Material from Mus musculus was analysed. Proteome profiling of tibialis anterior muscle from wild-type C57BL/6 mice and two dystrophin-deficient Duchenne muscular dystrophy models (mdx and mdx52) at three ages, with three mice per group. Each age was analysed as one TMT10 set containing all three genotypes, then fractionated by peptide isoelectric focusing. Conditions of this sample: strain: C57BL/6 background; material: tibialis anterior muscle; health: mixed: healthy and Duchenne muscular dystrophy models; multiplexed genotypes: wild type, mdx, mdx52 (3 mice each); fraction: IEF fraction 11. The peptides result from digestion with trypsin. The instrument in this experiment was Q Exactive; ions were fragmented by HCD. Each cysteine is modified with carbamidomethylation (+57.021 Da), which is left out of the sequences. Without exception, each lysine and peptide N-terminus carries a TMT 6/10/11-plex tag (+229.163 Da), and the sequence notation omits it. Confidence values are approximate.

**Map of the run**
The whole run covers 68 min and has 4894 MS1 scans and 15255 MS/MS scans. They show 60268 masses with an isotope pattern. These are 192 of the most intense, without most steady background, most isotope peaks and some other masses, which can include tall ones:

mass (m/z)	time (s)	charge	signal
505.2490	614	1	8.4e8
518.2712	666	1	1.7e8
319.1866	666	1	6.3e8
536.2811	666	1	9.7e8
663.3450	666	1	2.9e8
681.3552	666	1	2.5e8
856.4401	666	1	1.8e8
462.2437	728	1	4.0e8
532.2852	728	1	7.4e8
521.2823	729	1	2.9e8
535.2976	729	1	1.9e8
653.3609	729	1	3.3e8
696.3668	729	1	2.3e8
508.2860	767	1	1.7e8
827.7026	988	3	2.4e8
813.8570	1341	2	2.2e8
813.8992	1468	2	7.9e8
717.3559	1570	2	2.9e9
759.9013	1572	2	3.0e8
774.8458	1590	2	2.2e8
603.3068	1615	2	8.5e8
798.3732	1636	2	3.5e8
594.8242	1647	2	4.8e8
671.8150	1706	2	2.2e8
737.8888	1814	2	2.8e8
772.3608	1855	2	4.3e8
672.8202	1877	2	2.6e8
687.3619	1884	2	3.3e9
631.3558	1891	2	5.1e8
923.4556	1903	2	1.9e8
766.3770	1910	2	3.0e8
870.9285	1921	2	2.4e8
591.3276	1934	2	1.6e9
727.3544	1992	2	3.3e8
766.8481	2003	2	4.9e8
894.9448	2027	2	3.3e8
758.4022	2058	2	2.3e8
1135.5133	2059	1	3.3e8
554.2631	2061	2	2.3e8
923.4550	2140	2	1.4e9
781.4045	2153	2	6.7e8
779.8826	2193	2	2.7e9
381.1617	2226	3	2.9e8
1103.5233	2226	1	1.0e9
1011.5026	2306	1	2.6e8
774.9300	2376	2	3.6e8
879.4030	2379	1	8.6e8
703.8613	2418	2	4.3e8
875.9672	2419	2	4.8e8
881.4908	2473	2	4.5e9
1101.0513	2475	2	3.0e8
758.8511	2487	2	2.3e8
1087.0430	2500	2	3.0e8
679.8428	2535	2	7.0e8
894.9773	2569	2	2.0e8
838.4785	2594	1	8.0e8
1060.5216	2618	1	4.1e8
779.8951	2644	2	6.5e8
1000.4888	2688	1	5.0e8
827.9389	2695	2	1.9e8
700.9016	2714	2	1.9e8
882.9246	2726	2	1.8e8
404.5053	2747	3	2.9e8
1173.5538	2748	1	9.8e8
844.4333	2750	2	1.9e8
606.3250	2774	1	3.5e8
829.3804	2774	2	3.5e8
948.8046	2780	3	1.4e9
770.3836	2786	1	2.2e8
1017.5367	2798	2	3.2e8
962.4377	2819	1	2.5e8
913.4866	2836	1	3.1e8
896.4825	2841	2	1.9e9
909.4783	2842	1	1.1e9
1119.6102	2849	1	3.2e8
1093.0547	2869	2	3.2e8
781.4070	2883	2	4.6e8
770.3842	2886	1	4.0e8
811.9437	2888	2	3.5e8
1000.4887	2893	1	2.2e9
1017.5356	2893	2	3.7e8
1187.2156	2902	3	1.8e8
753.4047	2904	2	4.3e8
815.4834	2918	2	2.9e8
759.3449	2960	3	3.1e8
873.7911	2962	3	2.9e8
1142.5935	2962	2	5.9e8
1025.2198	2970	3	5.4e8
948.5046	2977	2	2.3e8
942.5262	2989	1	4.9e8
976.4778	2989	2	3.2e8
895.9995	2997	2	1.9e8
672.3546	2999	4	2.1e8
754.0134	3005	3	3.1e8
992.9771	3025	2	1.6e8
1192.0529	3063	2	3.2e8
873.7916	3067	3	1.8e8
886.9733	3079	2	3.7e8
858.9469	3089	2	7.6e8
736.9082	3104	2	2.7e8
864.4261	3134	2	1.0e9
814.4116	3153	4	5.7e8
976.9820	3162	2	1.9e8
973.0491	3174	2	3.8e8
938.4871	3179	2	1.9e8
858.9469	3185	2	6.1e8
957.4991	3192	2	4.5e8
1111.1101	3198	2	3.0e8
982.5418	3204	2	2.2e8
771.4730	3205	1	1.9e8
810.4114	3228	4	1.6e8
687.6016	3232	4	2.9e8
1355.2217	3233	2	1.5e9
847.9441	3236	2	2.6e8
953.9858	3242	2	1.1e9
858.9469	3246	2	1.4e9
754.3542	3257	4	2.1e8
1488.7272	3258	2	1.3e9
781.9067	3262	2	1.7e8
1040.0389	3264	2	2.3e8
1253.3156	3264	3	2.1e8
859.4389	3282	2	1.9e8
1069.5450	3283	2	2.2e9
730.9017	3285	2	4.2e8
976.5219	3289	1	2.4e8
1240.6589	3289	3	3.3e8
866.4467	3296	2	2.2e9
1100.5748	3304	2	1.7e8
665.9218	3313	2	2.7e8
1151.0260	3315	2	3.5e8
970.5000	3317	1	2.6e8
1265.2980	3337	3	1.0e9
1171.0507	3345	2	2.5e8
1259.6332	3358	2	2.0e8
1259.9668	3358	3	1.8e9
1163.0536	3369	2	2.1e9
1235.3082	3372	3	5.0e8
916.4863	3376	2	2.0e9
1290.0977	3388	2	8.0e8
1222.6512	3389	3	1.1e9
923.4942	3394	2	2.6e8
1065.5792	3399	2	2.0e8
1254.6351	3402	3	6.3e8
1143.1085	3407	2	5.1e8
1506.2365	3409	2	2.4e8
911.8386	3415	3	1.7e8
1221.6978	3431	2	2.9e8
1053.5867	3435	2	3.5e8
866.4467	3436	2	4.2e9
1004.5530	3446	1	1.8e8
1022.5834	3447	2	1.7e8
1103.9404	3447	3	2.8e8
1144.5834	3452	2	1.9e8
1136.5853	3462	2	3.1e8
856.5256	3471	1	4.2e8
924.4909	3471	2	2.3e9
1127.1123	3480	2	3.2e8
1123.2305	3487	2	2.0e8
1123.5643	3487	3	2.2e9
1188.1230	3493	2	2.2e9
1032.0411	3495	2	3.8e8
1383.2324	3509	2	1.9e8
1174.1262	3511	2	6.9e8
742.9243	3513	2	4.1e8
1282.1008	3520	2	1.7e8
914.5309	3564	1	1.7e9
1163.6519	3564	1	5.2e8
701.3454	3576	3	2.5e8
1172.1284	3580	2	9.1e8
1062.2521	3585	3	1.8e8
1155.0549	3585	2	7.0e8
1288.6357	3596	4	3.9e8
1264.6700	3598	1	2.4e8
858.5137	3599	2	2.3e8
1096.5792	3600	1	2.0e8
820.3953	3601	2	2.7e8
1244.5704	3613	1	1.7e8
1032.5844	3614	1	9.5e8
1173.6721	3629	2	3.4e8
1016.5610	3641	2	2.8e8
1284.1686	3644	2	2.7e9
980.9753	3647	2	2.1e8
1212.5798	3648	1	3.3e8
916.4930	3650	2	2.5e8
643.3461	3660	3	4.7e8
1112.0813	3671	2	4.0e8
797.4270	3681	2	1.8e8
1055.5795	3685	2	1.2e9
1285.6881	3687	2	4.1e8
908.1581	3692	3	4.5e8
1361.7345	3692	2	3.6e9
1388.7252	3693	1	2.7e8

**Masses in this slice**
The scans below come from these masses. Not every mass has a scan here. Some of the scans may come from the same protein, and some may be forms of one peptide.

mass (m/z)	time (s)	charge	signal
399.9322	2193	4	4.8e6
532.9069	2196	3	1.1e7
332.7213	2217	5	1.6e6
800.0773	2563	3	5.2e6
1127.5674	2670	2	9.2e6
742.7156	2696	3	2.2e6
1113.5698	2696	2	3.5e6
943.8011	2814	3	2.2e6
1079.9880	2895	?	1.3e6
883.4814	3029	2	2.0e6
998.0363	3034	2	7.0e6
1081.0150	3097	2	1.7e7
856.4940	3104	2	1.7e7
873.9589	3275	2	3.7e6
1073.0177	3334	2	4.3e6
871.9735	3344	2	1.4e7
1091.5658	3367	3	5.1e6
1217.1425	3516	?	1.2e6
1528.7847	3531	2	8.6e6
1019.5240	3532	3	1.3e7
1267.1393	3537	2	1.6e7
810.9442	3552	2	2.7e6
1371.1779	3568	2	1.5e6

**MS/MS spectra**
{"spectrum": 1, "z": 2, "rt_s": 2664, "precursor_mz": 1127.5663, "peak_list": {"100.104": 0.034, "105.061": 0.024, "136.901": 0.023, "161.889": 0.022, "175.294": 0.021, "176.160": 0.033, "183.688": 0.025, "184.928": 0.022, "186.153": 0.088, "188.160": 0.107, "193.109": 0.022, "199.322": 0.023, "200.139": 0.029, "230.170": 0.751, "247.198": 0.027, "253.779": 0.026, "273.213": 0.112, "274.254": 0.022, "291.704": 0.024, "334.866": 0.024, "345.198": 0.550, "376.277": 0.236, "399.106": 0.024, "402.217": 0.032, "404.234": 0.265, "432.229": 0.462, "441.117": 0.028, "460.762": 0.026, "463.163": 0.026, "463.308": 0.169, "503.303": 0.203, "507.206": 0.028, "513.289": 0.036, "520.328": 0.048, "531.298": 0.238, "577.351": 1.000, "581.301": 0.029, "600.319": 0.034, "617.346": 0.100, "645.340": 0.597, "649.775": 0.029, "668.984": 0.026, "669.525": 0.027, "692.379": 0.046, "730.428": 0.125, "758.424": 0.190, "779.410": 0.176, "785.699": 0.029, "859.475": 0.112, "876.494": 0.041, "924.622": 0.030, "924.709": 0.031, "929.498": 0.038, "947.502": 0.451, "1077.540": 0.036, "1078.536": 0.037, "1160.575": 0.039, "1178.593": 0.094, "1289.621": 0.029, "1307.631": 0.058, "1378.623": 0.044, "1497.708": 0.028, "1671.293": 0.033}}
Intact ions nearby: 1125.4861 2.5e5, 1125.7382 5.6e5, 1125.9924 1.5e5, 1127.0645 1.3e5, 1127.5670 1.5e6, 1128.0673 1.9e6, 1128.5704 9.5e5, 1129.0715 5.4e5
Proposed peptides: {"DSVNLTW(diox)TEPASDGGSK": "90%"}
From: Titin (Ttn, A2ASS6)
Fragment ions: 376.277 (y(1)), 463.308 (y(2)), 520.328 (y(3)), 577.351 (y(4)), 692.379 (y(5)), 779.410 (y(6)), 947.502 (y(8)), 345.198 (b(1)), 432.229 (b(2)), 531.298 (b(3)), 645.340 (b(4)), 758.424 (b(5)), 859.475 (b(6)), 1077.540 (b(7)), 1178.593 (b(8)), 1307.631 (b(9)), 929.498 (y(8)-H2O), 1378.623 (y(11)-NH3), 513.289 (b(3)-H2O), 1160.575 (b(8)-H2O), 1289.621 (b(9)-H2O), 404.234 (a(2)), 503.303 (a(3)), 617.346 (a(4)), 730.428 (a(5)), 230.170 (tag ion), 1078.536 (b(7) M+1)

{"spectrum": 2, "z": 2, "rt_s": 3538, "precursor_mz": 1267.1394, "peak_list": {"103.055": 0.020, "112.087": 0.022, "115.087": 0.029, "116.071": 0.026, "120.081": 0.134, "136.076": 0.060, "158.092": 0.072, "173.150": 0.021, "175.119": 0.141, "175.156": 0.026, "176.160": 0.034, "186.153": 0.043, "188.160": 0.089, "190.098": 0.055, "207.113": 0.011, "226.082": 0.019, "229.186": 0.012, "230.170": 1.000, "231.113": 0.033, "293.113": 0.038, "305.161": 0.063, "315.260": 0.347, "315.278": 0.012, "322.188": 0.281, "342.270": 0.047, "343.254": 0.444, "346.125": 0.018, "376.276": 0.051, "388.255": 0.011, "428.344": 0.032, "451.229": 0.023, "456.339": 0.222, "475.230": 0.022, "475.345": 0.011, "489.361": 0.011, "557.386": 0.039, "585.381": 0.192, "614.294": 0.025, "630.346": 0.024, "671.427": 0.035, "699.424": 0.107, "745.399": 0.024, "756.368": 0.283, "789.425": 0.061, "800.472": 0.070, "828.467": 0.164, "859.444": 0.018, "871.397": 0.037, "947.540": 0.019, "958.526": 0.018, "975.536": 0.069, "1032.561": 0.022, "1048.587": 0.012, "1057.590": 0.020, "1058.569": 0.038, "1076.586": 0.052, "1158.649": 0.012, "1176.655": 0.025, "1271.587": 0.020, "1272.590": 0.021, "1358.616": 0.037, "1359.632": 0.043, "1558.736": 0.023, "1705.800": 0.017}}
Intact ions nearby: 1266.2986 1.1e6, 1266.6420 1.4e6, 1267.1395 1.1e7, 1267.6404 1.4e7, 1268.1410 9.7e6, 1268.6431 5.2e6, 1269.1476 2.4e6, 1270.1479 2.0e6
Proposed peptides: {"ILENEFTVSGLTEDAAYEFR": "99%"}
From: Titin (Ttn, A2ASS6)
Fragment ions: 175.119 (y(1)), 322.188 (y(2)), 451.229 (y(3)), 614.294 (y(4)), 756.368 (y(6)), 871.397 (y(7)), 1271.587 (y(11)), 1358.616 (y(12)), 1558.736 (y(14)), 1705.800 (y(15)), 343.254 (b(1)), 456.339 (b(2)), 585.381 (b(3)), 699.424 (b(4)), 828.467 (b(5)), 975.536 (b(6)), 1076.586 (b(7)), 158.092 (y(1)-NH3), 305.161 (y(2)-NH3), 1058.569 (b(7)-H2O), 315.260 (a(1)), 428.344 (a(2)), 557.386 (a(3)), 671.427 (a(4)), 800.472 (a(5)), 947.540 (a(6)), 1048.587 (a(7)), 293.113 (internal-YE), 346.125 (internal-TED), 112.087 (imm(R-NH3)), 120.081 (imm(F)), 136.076 (imm(Y)), 230.170 (tag ion), 1272.590 (y(11) M+1)

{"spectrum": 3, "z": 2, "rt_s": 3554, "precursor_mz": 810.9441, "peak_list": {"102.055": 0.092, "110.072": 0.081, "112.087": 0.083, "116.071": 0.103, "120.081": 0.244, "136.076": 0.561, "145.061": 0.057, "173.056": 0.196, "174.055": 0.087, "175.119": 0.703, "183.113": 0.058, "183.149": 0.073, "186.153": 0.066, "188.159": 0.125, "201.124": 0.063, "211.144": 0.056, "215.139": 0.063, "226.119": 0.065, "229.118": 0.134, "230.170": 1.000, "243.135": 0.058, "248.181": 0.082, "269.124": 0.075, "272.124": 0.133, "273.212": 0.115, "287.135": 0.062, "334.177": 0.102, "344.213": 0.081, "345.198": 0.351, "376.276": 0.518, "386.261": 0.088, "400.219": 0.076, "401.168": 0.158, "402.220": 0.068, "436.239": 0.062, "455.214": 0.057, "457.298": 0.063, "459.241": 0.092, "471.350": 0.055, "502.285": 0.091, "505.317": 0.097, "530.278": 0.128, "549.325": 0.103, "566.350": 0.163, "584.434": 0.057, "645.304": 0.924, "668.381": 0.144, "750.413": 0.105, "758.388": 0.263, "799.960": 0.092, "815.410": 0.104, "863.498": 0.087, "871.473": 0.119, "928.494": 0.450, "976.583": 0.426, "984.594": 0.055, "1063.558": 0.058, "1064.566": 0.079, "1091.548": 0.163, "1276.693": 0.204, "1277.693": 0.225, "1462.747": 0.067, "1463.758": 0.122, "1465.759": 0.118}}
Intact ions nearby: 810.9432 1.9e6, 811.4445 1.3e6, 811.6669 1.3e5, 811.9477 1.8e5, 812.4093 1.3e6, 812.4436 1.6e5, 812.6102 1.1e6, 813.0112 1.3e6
Proposed peptides: {"DGGADILGYILER": "99%"}
From: Titin (Ttn, A2ASS6)
Fragment ions: 175.119 (y(1)), 750.413 (y(6)), 863.498 (y(7)), 976.583 (y(8)), 1276.693 (y(12)), 345.198 (b(1)), 402.220 (b(2)), 459.241 (b(3)), 530.278 (b(4)), 645.304 (b(5)), 758.388 (b(6)), 871.473 (b(7)), 928.494 (b(8)), 1091.548 (b(9)), 287.135 (y(2)-NH3), 400.219 (y(3)-NH3), 502.285 (a(4)), 1063.558 (a(9)), 201.124 (internal-DI-CO), 215.139 (internal-LE-CO), 229.118 (internal-DI), 243.135 (internal-LE), 334.177 (internal-LGY), 102.055 (imm(E)), 112.087 (imm(R-NH3)), 136.076 (imm(Y)), 230.170 (tag ion), 1277.693 (y(12) M+1)

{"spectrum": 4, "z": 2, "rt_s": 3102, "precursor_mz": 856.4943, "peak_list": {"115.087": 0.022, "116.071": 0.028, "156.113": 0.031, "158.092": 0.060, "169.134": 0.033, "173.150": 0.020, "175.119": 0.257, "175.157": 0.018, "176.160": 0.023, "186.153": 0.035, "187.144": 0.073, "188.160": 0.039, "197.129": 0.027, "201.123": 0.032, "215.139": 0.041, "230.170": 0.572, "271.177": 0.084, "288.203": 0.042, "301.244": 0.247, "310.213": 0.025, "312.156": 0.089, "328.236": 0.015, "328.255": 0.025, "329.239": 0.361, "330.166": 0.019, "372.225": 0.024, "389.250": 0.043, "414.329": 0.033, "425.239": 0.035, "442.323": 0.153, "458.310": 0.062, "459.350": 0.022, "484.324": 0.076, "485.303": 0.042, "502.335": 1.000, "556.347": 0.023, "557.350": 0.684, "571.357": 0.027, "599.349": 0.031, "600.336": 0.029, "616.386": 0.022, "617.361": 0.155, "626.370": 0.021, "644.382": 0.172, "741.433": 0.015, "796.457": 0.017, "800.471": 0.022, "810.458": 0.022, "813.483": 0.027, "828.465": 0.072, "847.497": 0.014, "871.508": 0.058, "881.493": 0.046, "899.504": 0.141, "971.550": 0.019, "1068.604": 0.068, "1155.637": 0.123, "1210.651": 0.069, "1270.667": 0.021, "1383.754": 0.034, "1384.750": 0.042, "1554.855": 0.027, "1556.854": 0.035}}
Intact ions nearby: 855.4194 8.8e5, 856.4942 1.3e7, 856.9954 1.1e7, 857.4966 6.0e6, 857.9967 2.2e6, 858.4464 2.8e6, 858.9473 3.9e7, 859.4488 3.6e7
Proposed peptides: {"VLDSPSAPVN(deam)LTIR": "99%"}
From: Titin (Ttn, A2ASS6)
Fragment ions: 175.119 (y(1)), 288.203 (y(2)), 389.250 (y(3)), 502.335 (y(4)), 617.361 (y(5)), 813.483 (y(7)), 971.550 (y(9)), 1068.604 (y(10)), 1155.637 (y(11)), 1270.667 (y(12)), 1383.754 (y(13)), 329.239 (b(1)), 442.323 (b(2)), 557.350 (b(3)), 644.382 (b(4)), 741.433 (b(5)), 828.465 (b(6)), 899.504 (b(7)), 1210.651 (b(10)), 158.092 (y(1)-NH3), 271.177 (y(2)-NH3), 372.225 (y(3)-NH3), 484.324 (y(4)-H2O), 485.303 (y(4)-NH3), 599.349 (y(5)-H2O), 600.336 (y(5)-NH3), 796.457 (y(7)-NH3), 626.370 (b(4)-H2O), 810.458 (b(6)-H2O), 881.493 (b(7)-H2O), 301.244 (a(1)), 414.329 (a(2)), 616.386 (a(4)), 800.471 (a(6)), 871.508 (a(7)), 169.134 (internal-PV-CO), 187.144 (internal-LT-CO), 197.129 (internal-PV), 215.139 (internal-LT), 312.156 (internal-PVN(deam)), 330.166 (internal-N(deam)LT), 425.239 (internal-PVN(deam)L), 230.170 (tag ion), 1384.750 (y(13) M+1)

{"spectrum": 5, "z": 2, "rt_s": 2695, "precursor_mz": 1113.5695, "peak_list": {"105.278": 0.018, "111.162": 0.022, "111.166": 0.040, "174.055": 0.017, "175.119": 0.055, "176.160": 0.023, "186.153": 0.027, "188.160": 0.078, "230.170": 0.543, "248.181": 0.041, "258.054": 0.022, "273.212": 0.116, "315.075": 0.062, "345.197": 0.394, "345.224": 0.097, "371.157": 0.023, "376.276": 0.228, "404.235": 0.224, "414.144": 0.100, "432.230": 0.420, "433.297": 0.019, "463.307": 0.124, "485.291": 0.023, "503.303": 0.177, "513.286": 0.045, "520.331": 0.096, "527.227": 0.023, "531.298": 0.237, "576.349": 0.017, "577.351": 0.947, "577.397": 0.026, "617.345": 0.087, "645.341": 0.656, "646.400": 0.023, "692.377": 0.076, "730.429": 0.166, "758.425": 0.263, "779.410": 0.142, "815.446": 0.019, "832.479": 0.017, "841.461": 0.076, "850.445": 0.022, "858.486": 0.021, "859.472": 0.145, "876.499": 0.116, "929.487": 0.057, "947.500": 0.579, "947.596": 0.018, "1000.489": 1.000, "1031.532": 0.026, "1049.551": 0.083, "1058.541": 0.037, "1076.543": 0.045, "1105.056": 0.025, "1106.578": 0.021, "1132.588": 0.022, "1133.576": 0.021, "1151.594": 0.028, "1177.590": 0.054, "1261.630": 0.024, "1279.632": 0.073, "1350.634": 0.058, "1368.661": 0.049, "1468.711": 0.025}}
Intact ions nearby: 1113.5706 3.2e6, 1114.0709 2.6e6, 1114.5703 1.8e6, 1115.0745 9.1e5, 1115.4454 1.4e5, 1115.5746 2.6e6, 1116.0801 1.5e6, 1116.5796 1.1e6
Compared with scan 1, the neutral mass is about 27.99 Da lighter. The peaks in common include that scan's b(6), y(1), y(2), y(3), y(4), y(5), y(6) and y(8). Moved by the same mass: scan 1's b(7) to 1049.551, b(9) to 1279.632.
Proposed peptides: {"DSVNLTW(kyn)TEPASDGGSK": "90%"}
From: Titin (Ttn, A2ASS6)
Fragment ions: 376.276 (y(1)), 463.307 (y(2)), 520.331 (y(3)), 577.351 (y(4)), 692.377 (y(5)), 779.410 (y(6)), 850.445 (y(7)), 947.500 (y(8)), 1076.543 (y(9)), 1177.590 (y(10)), 1468.711 (y(12)), 345.197 (b(1)), 432.230 (b(2)), 531.298 (b(3)), 645.341 (b(4)), 758.425 (b(5)), 859.472 (b(6)), 1049.551 (b(7)), 1279.632 (b(9)), 929.487 (y(8)-H2O), 1058.541 (y(9)-H2O), 1350.634 (y(11)-NH3), 513.286 (b(3)-H2O), 841.461 (b(6)-H2O), 1031.532 (b(7)-H2O), 1132.588 (b(8)-H2O), 1133.576 (b(8)-NH3), 1261.630 (b(9)-H2O), 404.235 (a(2)), 503.303 (a(3)), 617.345 (a(4)), 730.429 (a(5)), 1105.056 (precursor-NH3 2+), 371.157 (internal-PASD), 230.170 (tag ion)

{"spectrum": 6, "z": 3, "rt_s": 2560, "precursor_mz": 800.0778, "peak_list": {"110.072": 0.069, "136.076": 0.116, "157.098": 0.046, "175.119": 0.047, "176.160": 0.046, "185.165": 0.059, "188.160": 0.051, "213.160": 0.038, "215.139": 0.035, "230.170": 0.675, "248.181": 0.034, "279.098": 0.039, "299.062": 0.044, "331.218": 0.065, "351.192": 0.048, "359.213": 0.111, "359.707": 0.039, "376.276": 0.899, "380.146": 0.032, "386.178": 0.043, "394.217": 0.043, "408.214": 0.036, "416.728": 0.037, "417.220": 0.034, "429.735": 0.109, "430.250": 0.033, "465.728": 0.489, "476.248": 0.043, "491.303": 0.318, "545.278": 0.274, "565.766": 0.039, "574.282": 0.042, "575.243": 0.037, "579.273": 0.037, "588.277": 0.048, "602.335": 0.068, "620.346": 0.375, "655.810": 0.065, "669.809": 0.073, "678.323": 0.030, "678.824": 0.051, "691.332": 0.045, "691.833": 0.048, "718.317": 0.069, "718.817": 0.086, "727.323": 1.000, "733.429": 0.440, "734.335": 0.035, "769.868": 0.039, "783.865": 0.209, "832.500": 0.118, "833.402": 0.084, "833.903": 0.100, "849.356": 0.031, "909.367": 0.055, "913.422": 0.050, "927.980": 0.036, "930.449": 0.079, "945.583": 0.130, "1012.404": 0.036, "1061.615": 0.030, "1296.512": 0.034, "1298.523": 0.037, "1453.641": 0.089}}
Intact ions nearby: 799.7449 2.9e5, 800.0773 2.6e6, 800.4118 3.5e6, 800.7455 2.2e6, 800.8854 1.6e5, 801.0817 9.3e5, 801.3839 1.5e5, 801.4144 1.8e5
Proposed peptides: {"EADRNDSGTYDLVLEN(deam)K": "99%"}
From: Titin (Ttn, A2ASS6)
Fragment ions: 376.276 (y(1)), 491.303 (y(2)), 620.346 (y(3)), 733.429 (y(4)), 832.500 (y(5)), 945.583 (y(6)), 359.213 (b(1)), 430.250 (b(2)), 545.278 (b(3)), 351.192 (b(4) 2+), 408.214 (b(5) 2+), 930.449 (b(6)), 465.728 (b(6) 2+), 588.277 (b(9) 2+), 669.809 (b(10) 2+), 1453.641 (b(11)), 727.323 (b(11) 2+), 783.865 (b(12) 2+), 833.402 (b(13) 2+), 602.335 (y(3)-H2O), 913.422 (b(6)-NH3), 579.273 (b(9)-H2O 2+), 718.317 (b(11)-H2O 2+), 718.817 (b(11)-NH3 2+), 331.218 (a(1)), 185.165 (internal-LV-CO), 213.160 (internal-LV), 279.098 (internal-YD), 380.146 (internal-TYD), 386.178 (internal-DRN), 136.076 (imm(Y)), 230.170 (tag ion), 833.903 (b(13) 2+ M+1)

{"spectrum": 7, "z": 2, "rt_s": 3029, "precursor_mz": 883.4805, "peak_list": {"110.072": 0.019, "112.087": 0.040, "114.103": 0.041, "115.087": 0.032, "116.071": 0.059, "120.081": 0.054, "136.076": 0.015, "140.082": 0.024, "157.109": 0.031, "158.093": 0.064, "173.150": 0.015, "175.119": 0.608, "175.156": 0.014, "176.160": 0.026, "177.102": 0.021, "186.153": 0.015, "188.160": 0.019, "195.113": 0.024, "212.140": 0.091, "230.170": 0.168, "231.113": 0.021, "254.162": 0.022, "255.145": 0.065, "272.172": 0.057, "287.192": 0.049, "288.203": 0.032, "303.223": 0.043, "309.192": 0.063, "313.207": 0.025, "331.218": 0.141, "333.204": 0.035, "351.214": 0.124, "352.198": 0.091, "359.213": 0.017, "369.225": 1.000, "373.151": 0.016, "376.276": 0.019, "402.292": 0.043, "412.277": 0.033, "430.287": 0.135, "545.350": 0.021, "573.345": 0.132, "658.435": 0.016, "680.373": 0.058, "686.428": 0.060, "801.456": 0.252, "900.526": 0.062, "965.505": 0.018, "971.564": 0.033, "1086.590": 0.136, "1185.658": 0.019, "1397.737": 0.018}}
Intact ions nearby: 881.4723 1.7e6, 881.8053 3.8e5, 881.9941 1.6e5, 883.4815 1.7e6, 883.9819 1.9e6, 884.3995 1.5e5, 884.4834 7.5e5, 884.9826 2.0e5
Proposed peptides: {"TVE(me)LDVADVPDPPR": "90%"}
From: Titin (Ttn, A2ASS6)
Fragment ions: 175.119 (y(1)), 272.172 (y(2)), 369.225 (y(3)), 680.373 (y(6)), 965.505 (y(9)), 331.218 (b(1)), 430.287 (b(2)), 573.345 (b(3)), 686.428 (b(4)), 801.456 (b(5)), 900.526 (b(6)), 971.564 (b(7)), 1086.590 (b(8)), 1185.658 (b(9)), 1397.737 (b(11)), 157.109 (y(1)-H2O), 158.093 (y(1)-NH3), 254.162 (y(2)-H2O), 255.145 (y(2)-NH3), 351.214 (y(3)-H2O), 352.198 (y(3)-NH3), 412.277 (b(2)-H2O), 303.223 (a(1)), 402.292 (a(2)), 545.350 (a(3)), 658.435 (a(4)), 195.113 (internal-PP), 112.087 (imm(R-NH3)), 230.170 (tag ion)

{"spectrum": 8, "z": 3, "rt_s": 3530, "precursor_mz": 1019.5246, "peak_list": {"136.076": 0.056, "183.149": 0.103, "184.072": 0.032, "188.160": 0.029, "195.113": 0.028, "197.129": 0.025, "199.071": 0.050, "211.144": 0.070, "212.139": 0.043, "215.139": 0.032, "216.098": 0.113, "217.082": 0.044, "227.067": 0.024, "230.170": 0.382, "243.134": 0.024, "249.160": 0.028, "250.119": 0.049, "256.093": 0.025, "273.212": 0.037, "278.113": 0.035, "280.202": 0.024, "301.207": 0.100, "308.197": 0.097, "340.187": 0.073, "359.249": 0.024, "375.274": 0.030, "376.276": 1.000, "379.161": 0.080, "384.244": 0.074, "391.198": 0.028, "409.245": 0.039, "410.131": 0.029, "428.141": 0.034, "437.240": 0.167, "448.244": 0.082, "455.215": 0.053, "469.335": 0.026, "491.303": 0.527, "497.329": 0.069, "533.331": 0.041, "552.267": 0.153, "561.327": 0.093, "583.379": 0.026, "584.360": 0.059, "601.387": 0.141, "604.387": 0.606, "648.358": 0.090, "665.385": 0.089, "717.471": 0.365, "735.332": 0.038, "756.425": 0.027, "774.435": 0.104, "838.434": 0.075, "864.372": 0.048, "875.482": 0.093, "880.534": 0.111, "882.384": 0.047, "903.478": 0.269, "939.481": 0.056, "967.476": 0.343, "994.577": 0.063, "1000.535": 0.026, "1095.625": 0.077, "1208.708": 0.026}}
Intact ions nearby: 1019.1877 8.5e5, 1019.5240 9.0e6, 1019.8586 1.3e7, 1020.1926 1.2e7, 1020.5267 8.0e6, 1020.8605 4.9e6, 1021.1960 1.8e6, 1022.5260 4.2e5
Proposed peptides: {"AM(ox)LSW(kyn)EPPLEDGGSEITNYIIDK": "90%"}
From: Titin (Ttn, A2ASS6)
Fragment ions: 376.276 (y(1)), 491.303 (y(2)), 604.387 (y(3)), 717.471 (y(4)), 880.534 (y(5)), 994.577 (y(6)), 1095.625 (y(7)), 1208.708 (y(8)), 301.207 (b(1)), 448.244 (b(2)), 561.327 (b(3)), 648.358 (b(4)), 838.434 (b(5)), 967.476 (b(6)), 359.249 (y(1)-NH3), 939.481 (y(15)-H2O 2+), 384.244 (b(2)-CH4SO), 497.329 (b(3)-CH4SO), 584.360 (b(4)-CH4SO), 774.435 (b(5)-CH4SO), 903.478 (b(6)-CH4SO), 1000.535 (b(7)-CH4SO), 273.212 (a(1)), 533.331 (a(3)), 183.149 (internal-PL-CO), 195.113 (internal-PP), 197.129 (internal-IT-H2O), 199.071 (internal-SE-H2O), 211.144 (internal-PL), 215.139 (internal-IT), 216.098 (internal-TN), 217.082 (internal-SE), 243.134 (internal-LE), 250.119 (internal-SW(kyn)-CO), 278.113 (internal-SW(kyn)), 308.197 (internal-PPL), 340.187 (internal-PLE), 379.161 (internal-TNY), 391.198 (internal-LSW(kyn)), 437.240 (internal-EPPL), 455.215 (internal-PLED), 552.267 (internal-PPLED), 136.076 (imm(Y)), 230.170 (tag ion)

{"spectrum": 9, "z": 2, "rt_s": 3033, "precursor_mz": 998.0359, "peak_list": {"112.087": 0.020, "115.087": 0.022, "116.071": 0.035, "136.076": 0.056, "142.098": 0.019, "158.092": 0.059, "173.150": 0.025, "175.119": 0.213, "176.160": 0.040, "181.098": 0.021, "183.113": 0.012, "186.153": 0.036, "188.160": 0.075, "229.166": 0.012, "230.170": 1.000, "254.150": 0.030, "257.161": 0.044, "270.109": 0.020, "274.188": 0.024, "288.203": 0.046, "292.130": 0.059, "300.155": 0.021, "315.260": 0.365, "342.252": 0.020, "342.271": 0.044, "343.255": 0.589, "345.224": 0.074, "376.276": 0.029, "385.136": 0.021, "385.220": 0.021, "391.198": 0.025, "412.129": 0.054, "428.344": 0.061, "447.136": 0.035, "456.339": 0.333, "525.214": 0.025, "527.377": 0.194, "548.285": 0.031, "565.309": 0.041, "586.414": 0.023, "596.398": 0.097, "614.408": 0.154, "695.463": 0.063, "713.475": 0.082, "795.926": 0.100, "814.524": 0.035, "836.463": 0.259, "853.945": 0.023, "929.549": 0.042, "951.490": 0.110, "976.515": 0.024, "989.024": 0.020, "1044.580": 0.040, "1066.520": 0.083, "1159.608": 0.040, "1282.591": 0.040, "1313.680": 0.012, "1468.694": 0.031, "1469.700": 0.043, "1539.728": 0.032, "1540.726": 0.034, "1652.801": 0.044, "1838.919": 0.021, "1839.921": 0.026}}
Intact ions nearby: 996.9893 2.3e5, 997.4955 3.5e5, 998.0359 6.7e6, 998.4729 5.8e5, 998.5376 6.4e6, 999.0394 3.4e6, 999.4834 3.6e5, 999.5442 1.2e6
Proposed peptides: {"IIASVTDDDATVYQVR": "99%"}
From: Titin (Ttn, A2ASS6)
Fragment ions: 175.119 (y(1)), 274.188 (y(2)), 565.309 (y(4)), 836.463 (y(7)), 951.490 (y(8)), 1066.520 (y(9)), 1282.591 (y(11)), 1468.694 (y(13)), 1539.728 (y(14)), 1652.801 (y(15)), 343.255 (b(1)), 456.339 (b(2)), 527.377 (b(3)), 614.408 (b(4)), 713.475 (b(5)), 814.524 (b(6)), 929.549 (b(7)), 1044.580 (b(8)), 1159.608 (b(9)), 158.092 (y(1)-NH3), 257.161 (y(2)-NH3), 385.220 (y(3)-NH3), 548.285 (y(4)-NH3), 596.398 (b(4)-H2O), 695.463 (b(5)-H2O), 1313.680 (b(11)-H2O), 315.260 (a(1)), 428.344 (a(2)), 586.414 (a(4)), 989.024 (precursor-H2O 2+), 292.130 (internal-YQ), 391.198 (internal-VYQ), 447.136 (internal-TDDD), 112.087 (imm(R-NH3)), 136.076 (imm(Y)), 230.170 (tag ion), 1469.700 (y(13) M+1), 1540.726 (y(14) M+1)

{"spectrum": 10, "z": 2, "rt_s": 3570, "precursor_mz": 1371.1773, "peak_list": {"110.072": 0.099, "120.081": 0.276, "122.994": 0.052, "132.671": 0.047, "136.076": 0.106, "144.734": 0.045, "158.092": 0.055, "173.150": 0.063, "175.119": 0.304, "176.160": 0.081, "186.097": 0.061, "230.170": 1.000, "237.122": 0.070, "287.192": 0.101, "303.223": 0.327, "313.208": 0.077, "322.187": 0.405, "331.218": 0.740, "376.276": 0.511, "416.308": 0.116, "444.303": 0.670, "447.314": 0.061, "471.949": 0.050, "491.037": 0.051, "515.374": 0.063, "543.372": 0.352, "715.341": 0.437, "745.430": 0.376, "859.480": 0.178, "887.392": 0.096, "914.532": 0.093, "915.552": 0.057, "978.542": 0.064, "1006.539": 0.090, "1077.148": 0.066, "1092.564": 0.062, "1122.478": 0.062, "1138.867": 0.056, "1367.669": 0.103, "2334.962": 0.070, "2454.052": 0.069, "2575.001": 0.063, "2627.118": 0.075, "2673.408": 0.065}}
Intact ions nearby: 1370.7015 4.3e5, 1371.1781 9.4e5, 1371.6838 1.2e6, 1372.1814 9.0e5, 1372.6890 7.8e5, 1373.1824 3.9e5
Proposed peptides: {"TIVSDNFFTVTALSEGDTYEFR": "90%"}
From: Titin (Ttn, A2ASS6)
Fragment ions: 175.119 (y(1)), 322.187 (y(2)), 715.341 (y(5)), 887.392 (y(7)), 331.218 (b(1)), 444.303 (b(2)), 543.372 (b(3)), 745.430 (b(5)), 859.480 (b(6)), 1006.539 (b(7)), 158.092 (y(1)-NH3), 303.223 (a(1)), 416.308 (a(2)), 515.374 (a(3)), 978.542 (a(7)), 120.081 (imm(F)), 136.076 (imm(Y)), 230.170 (tag ion)

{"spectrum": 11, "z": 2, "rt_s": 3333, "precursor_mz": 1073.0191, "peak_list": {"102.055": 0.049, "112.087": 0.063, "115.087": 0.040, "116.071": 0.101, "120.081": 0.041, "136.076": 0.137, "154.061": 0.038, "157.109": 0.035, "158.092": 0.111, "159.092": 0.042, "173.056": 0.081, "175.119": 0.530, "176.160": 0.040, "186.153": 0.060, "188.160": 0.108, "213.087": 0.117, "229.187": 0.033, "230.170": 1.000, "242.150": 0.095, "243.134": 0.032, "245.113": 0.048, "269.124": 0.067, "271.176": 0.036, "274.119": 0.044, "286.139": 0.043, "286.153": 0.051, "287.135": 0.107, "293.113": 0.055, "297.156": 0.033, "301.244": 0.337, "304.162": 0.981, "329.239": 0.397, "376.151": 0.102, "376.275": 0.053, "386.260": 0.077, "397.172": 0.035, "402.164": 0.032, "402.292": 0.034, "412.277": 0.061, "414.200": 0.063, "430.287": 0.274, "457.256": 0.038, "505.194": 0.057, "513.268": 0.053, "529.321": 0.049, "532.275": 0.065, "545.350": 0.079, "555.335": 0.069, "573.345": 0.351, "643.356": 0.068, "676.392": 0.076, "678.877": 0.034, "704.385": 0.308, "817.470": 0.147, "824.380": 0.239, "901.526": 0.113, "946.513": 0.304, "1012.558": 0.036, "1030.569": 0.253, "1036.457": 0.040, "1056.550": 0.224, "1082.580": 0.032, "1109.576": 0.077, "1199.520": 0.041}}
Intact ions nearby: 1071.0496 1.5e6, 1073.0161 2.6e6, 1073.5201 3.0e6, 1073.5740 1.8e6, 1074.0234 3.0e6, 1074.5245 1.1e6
Proposed peptides: {"VTE(me)MLEYPDYELDER": "90%"}
From: Titin (Ttn, A2ASS6)
Fragment ions: 175.119 (y(1)), 304.162 (y(2)), 532.275 (y(4)), 824.380 (y(6)), 1036.457 (y(8)), 1199.520 (y(9)), 329.239 (b(1)), 430.287 (b(2)), 573.345 (b(3)), 704.385 (b(4)), 817.470 (b(5)), 946.513 (b(6)), 1109.576 (b(7)), 157.109 (y(1)-H2O), 158.092 (y(1)-NH3), 286.153 (y(2)-H2O), 287.135 (y(2)-NH3), 402.164 (y(3)-NH3), 412.277 (b(2)-H2O), 555.335 (b(3)-H2O), 301.244 (a(1)), 402.292 (a(2)), 545.350 (a(3)), 676.392 (a(4)), 213.087 (internal-PD), 243.134 (internal-LE), 245.113 (internal-TE(me)), 293.113 (internal-EY), 376.151 (internal-TE(me)M), 505.194 (internal-EYPD), 102.055 (imm(E)), 112.087 (imm(R-NH3)), 136.076 (imm(Y)), 230.170 (tag ion)

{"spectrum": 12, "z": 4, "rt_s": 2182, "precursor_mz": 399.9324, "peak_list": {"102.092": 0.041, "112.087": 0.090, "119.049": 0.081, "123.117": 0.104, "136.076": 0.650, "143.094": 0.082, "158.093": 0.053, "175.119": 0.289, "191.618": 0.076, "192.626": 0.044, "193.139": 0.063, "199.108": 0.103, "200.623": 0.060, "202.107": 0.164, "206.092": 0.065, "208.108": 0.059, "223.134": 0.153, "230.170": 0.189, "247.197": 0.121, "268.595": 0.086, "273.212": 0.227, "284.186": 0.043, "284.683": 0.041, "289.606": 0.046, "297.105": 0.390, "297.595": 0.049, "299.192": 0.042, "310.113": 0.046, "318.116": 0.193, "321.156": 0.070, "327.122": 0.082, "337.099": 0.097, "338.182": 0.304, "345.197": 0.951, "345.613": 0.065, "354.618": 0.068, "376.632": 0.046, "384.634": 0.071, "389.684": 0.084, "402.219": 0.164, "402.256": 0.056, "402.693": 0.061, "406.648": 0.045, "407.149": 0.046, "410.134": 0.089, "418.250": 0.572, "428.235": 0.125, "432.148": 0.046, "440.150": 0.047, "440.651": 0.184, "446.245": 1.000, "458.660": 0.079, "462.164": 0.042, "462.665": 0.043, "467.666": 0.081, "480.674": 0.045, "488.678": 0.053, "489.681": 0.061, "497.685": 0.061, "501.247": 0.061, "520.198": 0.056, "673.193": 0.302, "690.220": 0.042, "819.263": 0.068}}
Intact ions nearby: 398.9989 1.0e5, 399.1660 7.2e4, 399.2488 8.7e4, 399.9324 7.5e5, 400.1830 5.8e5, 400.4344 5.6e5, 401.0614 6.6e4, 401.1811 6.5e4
Proposed peptides: {"DTLPEDTGYYR with a calcium ion in place of two protons (+37.947 Da) (unlocalised)": "90%"}
From: Titin (Ttn, A2ASS6)
Fragment ions: 175.119 (y(1)), 338.182 (y(2)), 501.247 (y(3)), 406.648 (y(6) 2+), 345.197 (b(1)), 446.245 (b(2)), 158.093 (y(1)-NH3), 321.156 (y(2)-NH3), 462.164 (y(7)-H2O 2+), 428.235 (b(2)-H2O), 418.250 (a(2)), 112.087 (imm(R-NH3)), 136.076 (imm(Y)), 230.170 (tag ion), 407.149 (y(6) 2+ M+1), 462.665 (y(7)-H2O 2+ M+1)

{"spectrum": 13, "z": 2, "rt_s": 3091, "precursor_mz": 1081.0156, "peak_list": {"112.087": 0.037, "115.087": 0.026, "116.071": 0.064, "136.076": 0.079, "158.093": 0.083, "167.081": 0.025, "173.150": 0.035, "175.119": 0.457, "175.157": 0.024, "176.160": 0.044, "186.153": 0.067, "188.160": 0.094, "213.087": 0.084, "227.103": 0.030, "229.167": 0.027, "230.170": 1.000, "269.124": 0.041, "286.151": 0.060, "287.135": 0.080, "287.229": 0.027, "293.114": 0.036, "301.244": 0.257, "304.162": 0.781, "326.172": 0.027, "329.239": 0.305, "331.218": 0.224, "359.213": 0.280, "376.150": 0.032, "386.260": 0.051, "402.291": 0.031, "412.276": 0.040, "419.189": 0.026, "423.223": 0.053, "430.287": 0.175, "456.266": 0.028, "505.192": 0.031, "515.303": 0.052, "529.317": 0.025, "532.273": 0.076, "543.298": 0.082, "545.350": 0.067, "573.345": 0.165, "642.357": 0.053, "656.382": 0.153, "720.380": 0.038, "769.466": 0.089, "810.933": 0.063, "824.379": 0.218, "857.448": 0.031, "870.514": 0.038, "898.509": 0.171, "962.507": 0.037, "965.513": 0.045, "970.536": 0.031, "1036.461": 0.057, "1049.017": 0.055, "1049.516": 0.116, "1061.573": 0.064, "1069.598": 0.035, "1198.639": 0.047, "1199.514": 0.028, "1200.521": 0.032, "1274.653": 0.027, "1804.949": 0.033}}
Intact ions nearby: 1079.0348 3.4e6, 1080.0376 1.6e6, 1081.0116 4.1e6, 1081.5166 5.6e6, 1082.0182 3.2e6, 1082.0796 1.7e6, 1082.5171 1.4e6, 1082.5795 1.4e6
Compared with scan 11, this peptide measures about 15.99 Da heavier. Shared peaks include scan 11's b(2), b(3), y(1), y(2), y(4), y(6), y(8) and y(9). Shifted by that mass: scan 11's b(4) to 720.380, b(6) to 962.507.
Proposed peptides: {"VTE(me)M(ox)LEYPDYELDER": "90%"}
From: Titin (Ttn, A2ASS6)
Fragment ions: 175.119 (y(1)), 304.162 (y(2)), 419.189 (y(3)), 532.273 (y(4)), 824.379 (y(6)), 1036.461 (y(8)), 1199.514 (y(9)), 329.239 (b(1)), 430.287 (b(2)), 573.345 (b(3)), 720.380 (b(4)), 962.507 (b(6)), 158.093 (y(1)-NH3), 286.151 (y(2)-H2O), 287.135 (y(2)-NH3), 412.276 (b(2)-H2O), 656.382 (b(4)-CH4SO), 769.466 (b(5)-CH4SO), 898.509 (b(6)-CH4SO), 1061.573 (b(7)-CH4SO), 301.244 (a(1)), 402.291 (a(2)), 545.350 (a(3)), 1049.017 (precursor-CH4SO 2+), 213.087 (internal-PD), 293.114 (internal-EY), 376.150 (internal-YPD), 505.192 (internal-EYPD), 112.087 (imm(R-NH3)), 136.076 (imm(Y)), 230.170 (tag ion), 1049.516 (precursor-CH4SO 2+ M+1), 1200.521 (y(9) M+1)

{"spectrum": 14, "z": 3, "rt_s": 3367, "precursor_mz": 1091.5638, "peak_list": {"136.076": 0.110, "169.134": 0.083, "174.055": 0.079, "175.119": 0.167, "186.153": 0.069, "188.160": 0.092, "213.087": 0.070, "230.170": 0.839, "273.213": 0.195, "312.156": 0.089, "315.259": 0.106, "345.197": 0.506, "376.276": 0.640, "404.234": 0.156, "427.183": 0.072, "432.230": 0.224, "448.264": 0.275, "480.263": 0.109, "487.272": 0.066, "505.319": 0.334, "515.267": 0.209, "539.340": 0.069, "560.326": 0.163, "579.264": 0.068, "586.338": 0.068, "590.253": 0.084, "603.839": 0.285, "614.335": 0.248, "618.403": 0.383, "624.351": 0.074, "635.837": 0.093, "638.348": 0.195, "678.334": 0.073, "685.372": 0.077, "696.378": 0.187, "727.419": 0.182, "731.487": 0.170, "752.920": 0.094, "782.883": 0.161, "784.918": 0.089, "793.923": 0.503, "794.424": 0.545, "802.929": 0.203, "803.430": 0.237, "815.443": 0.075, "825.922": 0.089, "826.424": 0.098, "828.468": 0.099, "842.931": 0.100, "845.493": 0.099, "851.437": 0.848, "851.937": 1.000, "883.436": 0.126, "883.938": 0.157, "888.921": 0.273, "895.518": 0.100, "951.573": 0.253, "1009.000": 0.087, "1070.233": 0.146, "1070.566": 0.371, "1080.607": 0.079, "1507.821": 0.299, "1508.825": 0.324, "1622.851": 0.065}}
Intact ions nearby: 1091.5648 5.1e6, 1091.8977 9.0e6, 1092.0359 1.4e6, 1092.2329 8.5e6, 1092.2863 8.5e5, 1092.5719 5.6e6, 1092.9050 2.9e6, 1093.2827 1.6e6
Proposed peptides: {"DSM(ox)VLTW(kyn)TRPVDDGGAEIEGYILEK": "80%"}
From: Titin (Ttn, A2ASS6), if the peptide is right
Fragment ions: 376.276 (y(1)), 505.319 (y(2)), 618.403 (y(3)), 731.487 (y(4)), 951.573 (y(6)), 1080.607 (y(7)), 1507.821 (y(12)), 1622.851 (y(13)), 345.197 (b(1)), 432.230 (b(2)), 579.264 (b(3)), 678.334 (b(4)), 825.922 (b(12) 2+), 883.436 (b(13) 2+), 802.929 (y(13)-H2O 2+), 515.267 (b(3)-CH4SO), 614.335 (b(4)-CH4SO), 727.419 (b(5)-CH4SO), 828.468 (b(6)-CH4SO), 404.234 (a(2)), 1070.233 (precursor-CH4SO 3+), 312.156 (internal-PVD), 427.183 (internal-PVDD), 136.076 (imm(Y)), 230.170 (tag ion), 803.430 (y(13)-H2O 2+ M+1), 826.424 (b(12) 2+ M+1), 883.938 (b(13) 2+ M+1), 1070.566 (precursor-CH4SO 3+ M+1), 1508.825 (y(12) M+1)

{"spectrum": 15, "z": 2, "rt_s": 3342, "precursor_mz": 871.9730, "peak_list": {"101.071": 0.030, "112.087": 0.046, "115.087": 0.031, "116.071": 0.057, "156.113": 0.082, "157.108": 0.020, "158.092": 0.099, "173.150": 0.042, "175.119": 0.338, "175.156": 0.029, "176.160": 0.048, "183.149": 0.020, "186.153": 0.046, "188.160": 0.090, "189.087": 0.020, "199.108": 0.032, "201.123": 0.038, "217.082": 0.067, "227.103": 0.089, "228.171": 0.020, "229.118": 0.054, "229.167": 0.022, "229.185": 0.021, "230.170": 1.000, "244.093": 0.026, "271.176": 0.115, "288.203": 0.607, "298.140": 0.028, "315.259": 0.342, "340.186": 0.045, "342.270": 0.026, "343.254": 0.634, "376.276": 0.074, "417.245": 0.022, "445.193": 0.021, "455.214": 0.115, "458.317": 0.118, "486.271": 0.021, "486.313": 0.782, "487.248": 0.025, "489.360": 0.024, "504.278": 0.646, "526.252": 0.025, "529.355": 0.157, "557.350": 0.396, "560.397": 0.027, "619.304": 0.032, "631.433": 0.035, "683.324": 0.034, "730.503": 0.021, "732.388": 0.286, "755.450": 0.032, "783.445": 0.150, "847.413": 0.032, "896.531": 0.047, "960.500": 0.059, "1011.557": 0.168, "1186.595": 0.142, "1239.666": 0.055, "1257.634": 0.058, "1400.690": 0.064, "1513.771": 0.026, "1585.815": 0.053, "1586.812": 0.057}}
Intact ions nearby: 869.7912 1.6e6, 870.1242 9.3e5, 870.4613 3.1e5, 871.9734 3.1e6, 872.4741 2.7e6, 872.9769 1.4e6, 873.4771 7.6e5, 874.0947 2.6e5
Proposed peptides: {"LE(me)APELDLDSELR": "90%"}
From: Titin (Ttn, A2ASS6)
Fragment ions: 175.119 (y(1)), 288.203 (y(2)), 417.245 (y(3)), 504.278 (y(4)), 619.304 (y(5)), 732.388 (y(6)), 847.413 (y(7)), 960.500 (y(8)), 1186.595 (y(10)), 1257.634 (y(11)), 1400.690 (y(12)), 343.254 (b(1)), 486.313 (b(2)), 557.350 (b(3)), 783.445 (b(5)), 896.531 (b(6)), 1011.557 (b(7)), 1239.666 (b(9)), 157.108 (y(1)-H2O), 158.092 (y(1)-NH3), 271.176 (y(2)-NH3), 486.271 (y(4)-H2O), 487.248 (y(4)-NH3), 315.259 (a(1)), 458.317 (a(2)), 529.355 (a(3)), 755.450 (a(5)), 189.087 (internal-SE-CO), 199.108 (internal-PE-CO), 201.123 (internal-LD-CO), 217.082 (internal-SE), 227.103 (internal-PE), 229.118 (internal-LD), 298.140 (internal-APE), 340.186 (internal-PEL), 445.193 (internal-LDSE), 455.214 (internal-PELD), 683.324 (internal-PELDLD), 112.087 (imm(R-NH3)), 230.170 (tag ion)

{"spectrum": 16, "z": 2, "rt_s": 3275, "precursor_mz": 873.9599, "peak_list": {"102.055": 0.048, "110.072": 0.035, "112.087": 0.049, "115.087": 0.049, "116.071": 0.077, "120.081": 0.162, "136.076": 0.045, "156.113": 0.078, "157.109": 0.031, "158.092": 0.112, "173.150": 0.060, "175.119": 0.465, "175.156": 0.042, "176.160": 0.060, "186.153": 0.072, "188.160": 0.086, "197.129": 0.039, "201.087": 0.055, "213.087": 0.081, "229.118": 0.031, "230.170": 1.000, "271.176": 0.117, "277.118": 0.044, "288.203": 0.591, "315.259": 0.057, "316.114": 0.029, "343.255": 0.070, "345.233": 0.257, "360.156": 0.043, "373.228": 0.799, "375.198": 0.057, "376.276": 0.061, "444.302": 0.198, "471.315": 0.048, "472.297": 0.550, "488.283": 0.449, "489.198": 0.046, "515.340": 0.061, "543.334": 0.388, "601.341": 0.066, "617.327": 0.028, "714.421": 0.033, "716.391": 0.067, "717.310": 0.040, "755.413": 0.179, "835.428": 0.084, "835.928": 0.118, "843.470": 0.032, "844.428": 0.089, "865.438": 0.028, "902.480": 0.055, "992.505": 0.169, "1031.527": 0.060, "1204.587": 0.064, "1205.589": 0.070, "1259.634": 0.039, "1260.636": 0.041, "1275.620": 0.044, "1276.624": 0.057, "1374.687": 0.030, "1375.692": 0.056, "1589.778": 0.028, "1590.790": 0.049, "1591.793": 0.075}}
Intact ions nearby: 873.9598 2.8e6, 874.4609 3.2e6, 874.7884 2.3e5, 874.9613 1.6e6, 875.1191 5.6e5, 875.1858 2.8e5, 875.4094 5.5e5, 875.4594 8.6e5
Proposed peptides: {"E(me)VAPDFELDAELR": "90%"}
From: Titin (Ttn, A2ASS6)
Fragment ions: 175.119 (y(1)), 288.203 (y(2)), 488.283 (y(4)), 716.391 (y(6)), 992.505 (y(8)), 1204.587 (y(10)), 1275.620 (y(11)), 1374.687 (y(12)), 373.228 (b(1)), 472.297 (b(2)), 543.334 (b(3)), 755.413 (b(5)), 902.480 (b(6)), 1031.527 (b(7)), 1259.634 (b(9)), 157.109 (y(1)-H2O), 158.092 (y(1)-NH3), 271.176 (y(2)-NH3), 345.233 (a(1)), 444.302 (a(2)), 515.340 (a(3)), 865.438 (precursor-NH3 2+), 201.087 (internal-AE), 213.087 (internal-PD), 229.118 (internal-LD), 277.118 (internal-FE), 316.114 (internal-DAE), 360.156 (internal-PDF), 489.198 (internal-PDFE), 717.310 (internal-PDFELD), 102.055 (imm(E)), 112.087 (imm(R-NH3)), 120.081 (imm(F)), 230.170 (tag ion), 1205.589 (y(10) M+1), 1260.636 (b(9) M+1), 1276.624 (y(11) M+1)

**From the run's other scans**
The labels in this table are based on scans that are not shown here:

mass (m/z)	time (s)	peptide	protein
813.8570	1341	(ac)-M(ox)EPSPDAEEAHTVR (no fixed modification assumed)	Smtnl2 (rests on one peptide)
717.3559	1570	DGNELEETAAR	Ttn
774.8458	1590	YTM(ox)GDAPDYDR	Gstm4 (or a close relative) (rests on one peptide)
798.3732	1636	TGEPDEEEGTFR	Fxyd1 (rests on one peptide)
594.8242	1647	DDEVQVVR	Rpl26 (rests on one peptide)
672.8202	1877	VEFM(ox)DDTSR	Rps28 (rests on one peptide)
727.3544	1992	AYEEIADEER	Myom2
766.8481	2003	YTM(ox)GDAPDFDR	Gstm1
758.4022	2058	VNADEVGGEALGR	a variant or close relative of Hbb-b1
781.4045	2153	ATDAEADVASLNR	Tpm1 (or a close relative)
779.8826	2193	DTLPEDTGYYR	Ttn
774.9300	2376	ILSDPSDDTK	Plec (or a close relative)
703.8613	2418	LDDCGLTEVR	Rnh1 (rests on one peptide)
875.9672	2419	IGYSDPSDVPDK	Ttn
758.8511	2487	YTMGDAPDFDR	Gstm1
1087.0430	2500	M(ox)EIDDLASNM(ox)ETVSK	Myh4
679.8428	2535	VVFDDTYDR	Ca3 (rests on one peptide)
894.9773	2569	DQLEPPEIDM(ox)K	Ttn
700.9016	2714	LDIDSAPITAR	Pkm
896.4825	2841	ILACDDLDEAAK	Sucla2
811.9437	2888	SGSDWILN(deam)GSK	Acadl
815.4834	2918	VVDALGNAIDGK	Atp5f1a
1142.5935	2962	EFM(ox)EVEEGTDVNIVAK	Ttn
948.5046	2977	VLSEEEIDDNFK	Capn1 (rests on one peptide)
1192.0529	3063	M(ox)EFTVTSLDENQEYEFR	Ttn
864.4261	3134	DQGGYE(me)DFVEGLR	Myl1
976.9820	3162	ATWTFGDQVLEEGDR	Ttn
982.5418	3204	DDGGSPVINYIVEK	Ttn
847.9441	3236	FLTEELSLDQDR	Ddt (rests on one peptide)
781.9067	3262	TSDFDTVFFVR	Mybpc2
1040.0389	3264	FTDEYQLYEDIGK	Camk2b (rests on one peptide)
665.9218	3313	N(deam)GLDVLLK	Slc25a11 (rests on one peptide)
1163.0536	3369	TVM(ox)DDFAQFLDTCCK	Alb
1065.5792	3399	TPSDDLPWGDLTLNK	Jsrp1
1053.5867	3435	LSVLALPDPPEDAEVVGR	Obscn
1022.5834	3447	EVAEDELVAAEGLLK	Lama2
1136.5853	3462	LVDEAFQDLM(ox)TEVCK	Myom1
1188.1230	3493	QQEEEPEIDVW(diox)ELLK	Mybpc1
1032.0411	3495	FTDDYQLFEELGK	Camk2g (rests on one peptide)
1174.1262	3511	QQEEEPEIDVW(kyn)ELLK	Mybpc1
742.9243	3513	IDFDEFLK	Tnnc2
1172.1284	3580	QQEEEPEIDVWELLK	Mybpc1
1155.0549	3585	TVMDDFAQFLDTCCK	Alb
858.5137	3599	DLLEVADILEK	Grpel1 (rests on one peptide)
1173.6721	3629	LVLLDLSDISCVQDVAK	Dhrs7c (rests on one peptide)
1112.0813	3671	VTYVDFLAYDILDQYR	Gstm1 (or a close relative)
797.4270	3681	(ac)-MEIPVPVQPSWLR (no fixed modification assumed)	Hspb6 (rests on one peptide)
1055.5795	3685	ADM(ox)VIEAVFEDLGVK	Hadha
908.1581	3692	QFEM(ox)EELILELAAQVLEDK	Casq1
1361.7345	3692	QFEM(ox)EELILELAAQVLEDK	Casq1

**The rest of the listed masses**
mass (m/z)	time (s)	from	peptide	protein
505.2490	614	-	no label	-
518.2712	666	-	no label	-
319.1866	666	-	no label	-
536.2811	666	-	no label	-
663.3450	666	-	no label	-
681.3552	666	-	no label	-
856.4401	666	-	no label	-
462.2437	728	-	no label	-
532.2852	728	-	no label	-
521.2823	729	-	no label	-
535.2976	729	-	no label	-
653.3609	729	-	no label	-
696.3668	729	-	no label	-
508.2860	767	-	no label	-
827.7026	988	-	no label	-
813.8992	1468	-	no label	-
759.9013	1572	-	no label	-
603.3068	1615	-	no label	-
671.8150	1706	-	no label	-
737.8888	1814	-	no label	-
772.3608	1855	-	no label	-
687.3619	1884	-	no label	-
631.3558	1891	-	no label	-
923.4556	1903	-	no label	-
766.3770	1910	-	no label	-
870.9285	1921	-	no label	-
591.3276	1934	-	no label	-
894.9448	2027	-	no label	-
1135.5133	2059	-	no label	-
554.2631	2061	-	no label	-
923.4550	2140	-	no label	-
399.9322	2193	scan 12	DTLPEDTGYYR + a calcium ion in place of two protons (+37.947 Da) (site open)	Ttn
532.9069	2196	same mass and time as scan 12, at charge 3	DTLPEDTGYYR with a calcium ion in place of two protons (+37.947 Da); the site is not settled	Ttn
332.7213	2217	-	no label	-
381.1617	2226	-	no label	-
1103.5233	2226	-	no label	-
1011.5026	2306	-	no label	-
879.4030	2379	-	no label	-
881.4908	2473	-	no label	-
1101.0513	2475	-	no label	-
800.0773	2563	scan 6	EADRNDSGTYDLVLEN(deam)K	Ttn
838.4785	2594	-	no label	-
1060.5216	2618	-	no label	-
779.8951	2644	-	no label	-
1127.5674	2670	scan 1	DSVNLTW(diox)TEPASDGGSK	Ttn
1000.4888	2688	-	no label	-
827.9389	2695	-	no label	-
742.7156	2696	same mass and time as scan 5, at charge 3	DSVNLTW(kyn)TEPASDGGSK	Ttn
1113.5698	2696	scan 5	DSVNLTW(kyn)TEPASDGGSK	Ttn
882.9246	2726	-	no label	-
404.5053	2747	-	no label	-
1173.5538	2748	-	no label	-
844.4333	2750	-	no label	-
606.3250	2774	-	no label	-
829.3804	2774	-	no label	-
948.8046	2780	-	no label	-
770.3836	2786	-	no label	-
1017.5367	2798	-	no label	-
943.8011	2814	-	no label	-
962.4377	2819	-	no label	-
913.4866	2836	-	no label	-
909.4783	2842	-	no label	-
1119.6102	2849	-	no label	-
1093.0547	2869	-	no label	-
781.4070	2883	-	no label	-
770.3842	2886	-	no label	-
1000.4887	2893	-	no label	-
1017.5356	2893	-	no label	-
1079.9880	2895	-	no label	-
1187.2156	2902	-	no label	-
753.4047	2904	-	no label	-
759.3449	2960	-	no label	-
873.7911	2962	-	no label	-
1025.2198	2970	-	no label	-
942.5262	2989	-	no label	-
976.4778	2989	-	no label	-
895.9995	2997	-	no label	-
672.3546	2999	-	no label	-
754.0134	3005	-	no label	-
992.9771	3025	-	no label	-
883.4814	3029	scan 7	TVE(me)LDVADVPDPPR	Ttn
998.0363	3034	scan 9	IIASVTDDDATVYQVR	Ttn
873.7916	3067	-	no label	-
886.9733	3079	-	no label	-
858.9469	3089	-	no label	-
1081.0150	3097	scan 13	VTE(me)M(ox)LEYPDYELDER	Ttn
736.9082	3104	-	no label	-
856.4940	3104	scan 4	VLDSPSAPVN(deam)LTIR	Ttn
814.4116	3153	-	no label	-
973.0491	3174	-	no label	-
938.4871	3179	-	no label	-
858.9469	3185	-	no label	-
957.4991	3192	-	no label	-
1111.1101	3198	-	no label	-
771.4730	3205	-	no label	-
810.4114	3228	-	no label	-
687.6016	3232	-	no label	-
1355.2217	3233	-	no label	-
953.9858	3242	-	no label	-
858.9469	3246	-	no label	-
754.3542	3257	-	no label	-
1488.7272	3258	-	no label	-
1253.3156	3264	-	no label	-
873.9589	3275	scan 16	E(me)VAPDFELDAELR	Ttn
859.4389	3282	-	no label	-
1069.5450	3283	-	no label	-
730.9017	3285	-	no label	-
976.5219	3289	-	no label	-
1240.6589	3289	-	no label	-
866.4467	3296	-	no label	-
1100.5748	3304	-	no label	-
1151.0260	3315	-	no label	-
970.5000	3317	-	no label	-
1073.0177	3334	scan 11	VTE(me)MLEYPDYELDER	Ttn
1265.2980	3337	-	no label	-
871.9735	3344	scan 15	LE(me)APELDLDSELR	Ttn
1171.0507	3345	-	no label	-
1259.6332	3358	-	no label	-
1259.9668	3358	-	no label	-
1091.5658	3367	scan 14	DSM(ox)VLTW(kyn)TRPVDDGGAEIEGYILEK (uncertain)	Ttn, if the peptide is right
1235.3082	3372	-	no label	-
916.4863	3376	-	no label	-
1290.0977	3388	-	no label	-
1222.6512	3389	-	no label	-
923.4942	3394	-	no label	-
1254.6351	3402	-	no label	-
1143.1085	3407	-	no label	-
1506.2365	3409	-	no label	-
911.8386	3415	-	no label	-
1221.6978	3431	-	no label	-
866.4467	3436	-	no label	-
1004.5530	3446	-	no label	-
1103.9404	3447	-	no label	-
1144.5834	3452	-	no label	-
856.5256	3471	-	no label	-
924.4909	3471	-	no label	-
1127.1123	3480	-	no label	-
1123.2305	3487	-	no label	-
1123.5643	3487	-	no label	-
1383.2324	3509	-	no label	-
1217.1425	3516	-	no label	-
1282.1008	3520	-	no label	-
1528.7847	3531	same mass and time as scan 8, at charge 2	AM(ox)LSW(kyn)EPPLEDGGSEITNYIIDK	Ttn
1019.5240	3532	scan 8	AM(ox)LSW(kyn)EPPLEDGGSEITNYIIDK	Ttn
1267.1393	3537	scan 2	ILENEFTVSGLTEDAAYEFR	Ttn
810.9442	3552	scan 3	DGGADILGYILER	Ttn
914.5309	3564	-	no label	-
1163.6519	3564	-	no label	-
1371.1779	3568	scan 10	TIVSDNFFTVTALSEGDTYEFR	Ttn
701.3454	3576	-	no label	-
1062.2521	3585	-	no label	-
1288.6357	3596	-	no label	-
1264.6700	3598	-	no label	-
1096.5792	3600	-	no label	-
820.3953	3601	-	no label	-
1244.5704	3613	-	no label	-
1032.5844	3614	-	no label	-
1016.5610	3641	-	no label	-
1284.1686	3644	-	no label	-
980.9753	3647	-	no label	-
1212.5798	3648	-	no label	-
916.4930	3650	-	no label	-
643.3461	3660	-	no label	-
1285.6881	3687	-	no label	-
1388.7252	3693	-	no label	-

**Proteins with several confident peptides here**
- Scans 1, 2, 3, 4, 5, 6, 7, 8, 9, 10, 11, 12, 13, 15 and 16: 13 peptides of Titin (Ttn, A2ASS6). These scans cover residues 21194-21216, 22560-22572, 23200-23219, 25808-25820, 26984-26997, 30783-30804, 31916-31930, 31985-32001, 32044-32056, 32777-32792, 32902-32915, 32925-32941 and 33645-33655 of its 35213 residues. Scan 14 may belong here too.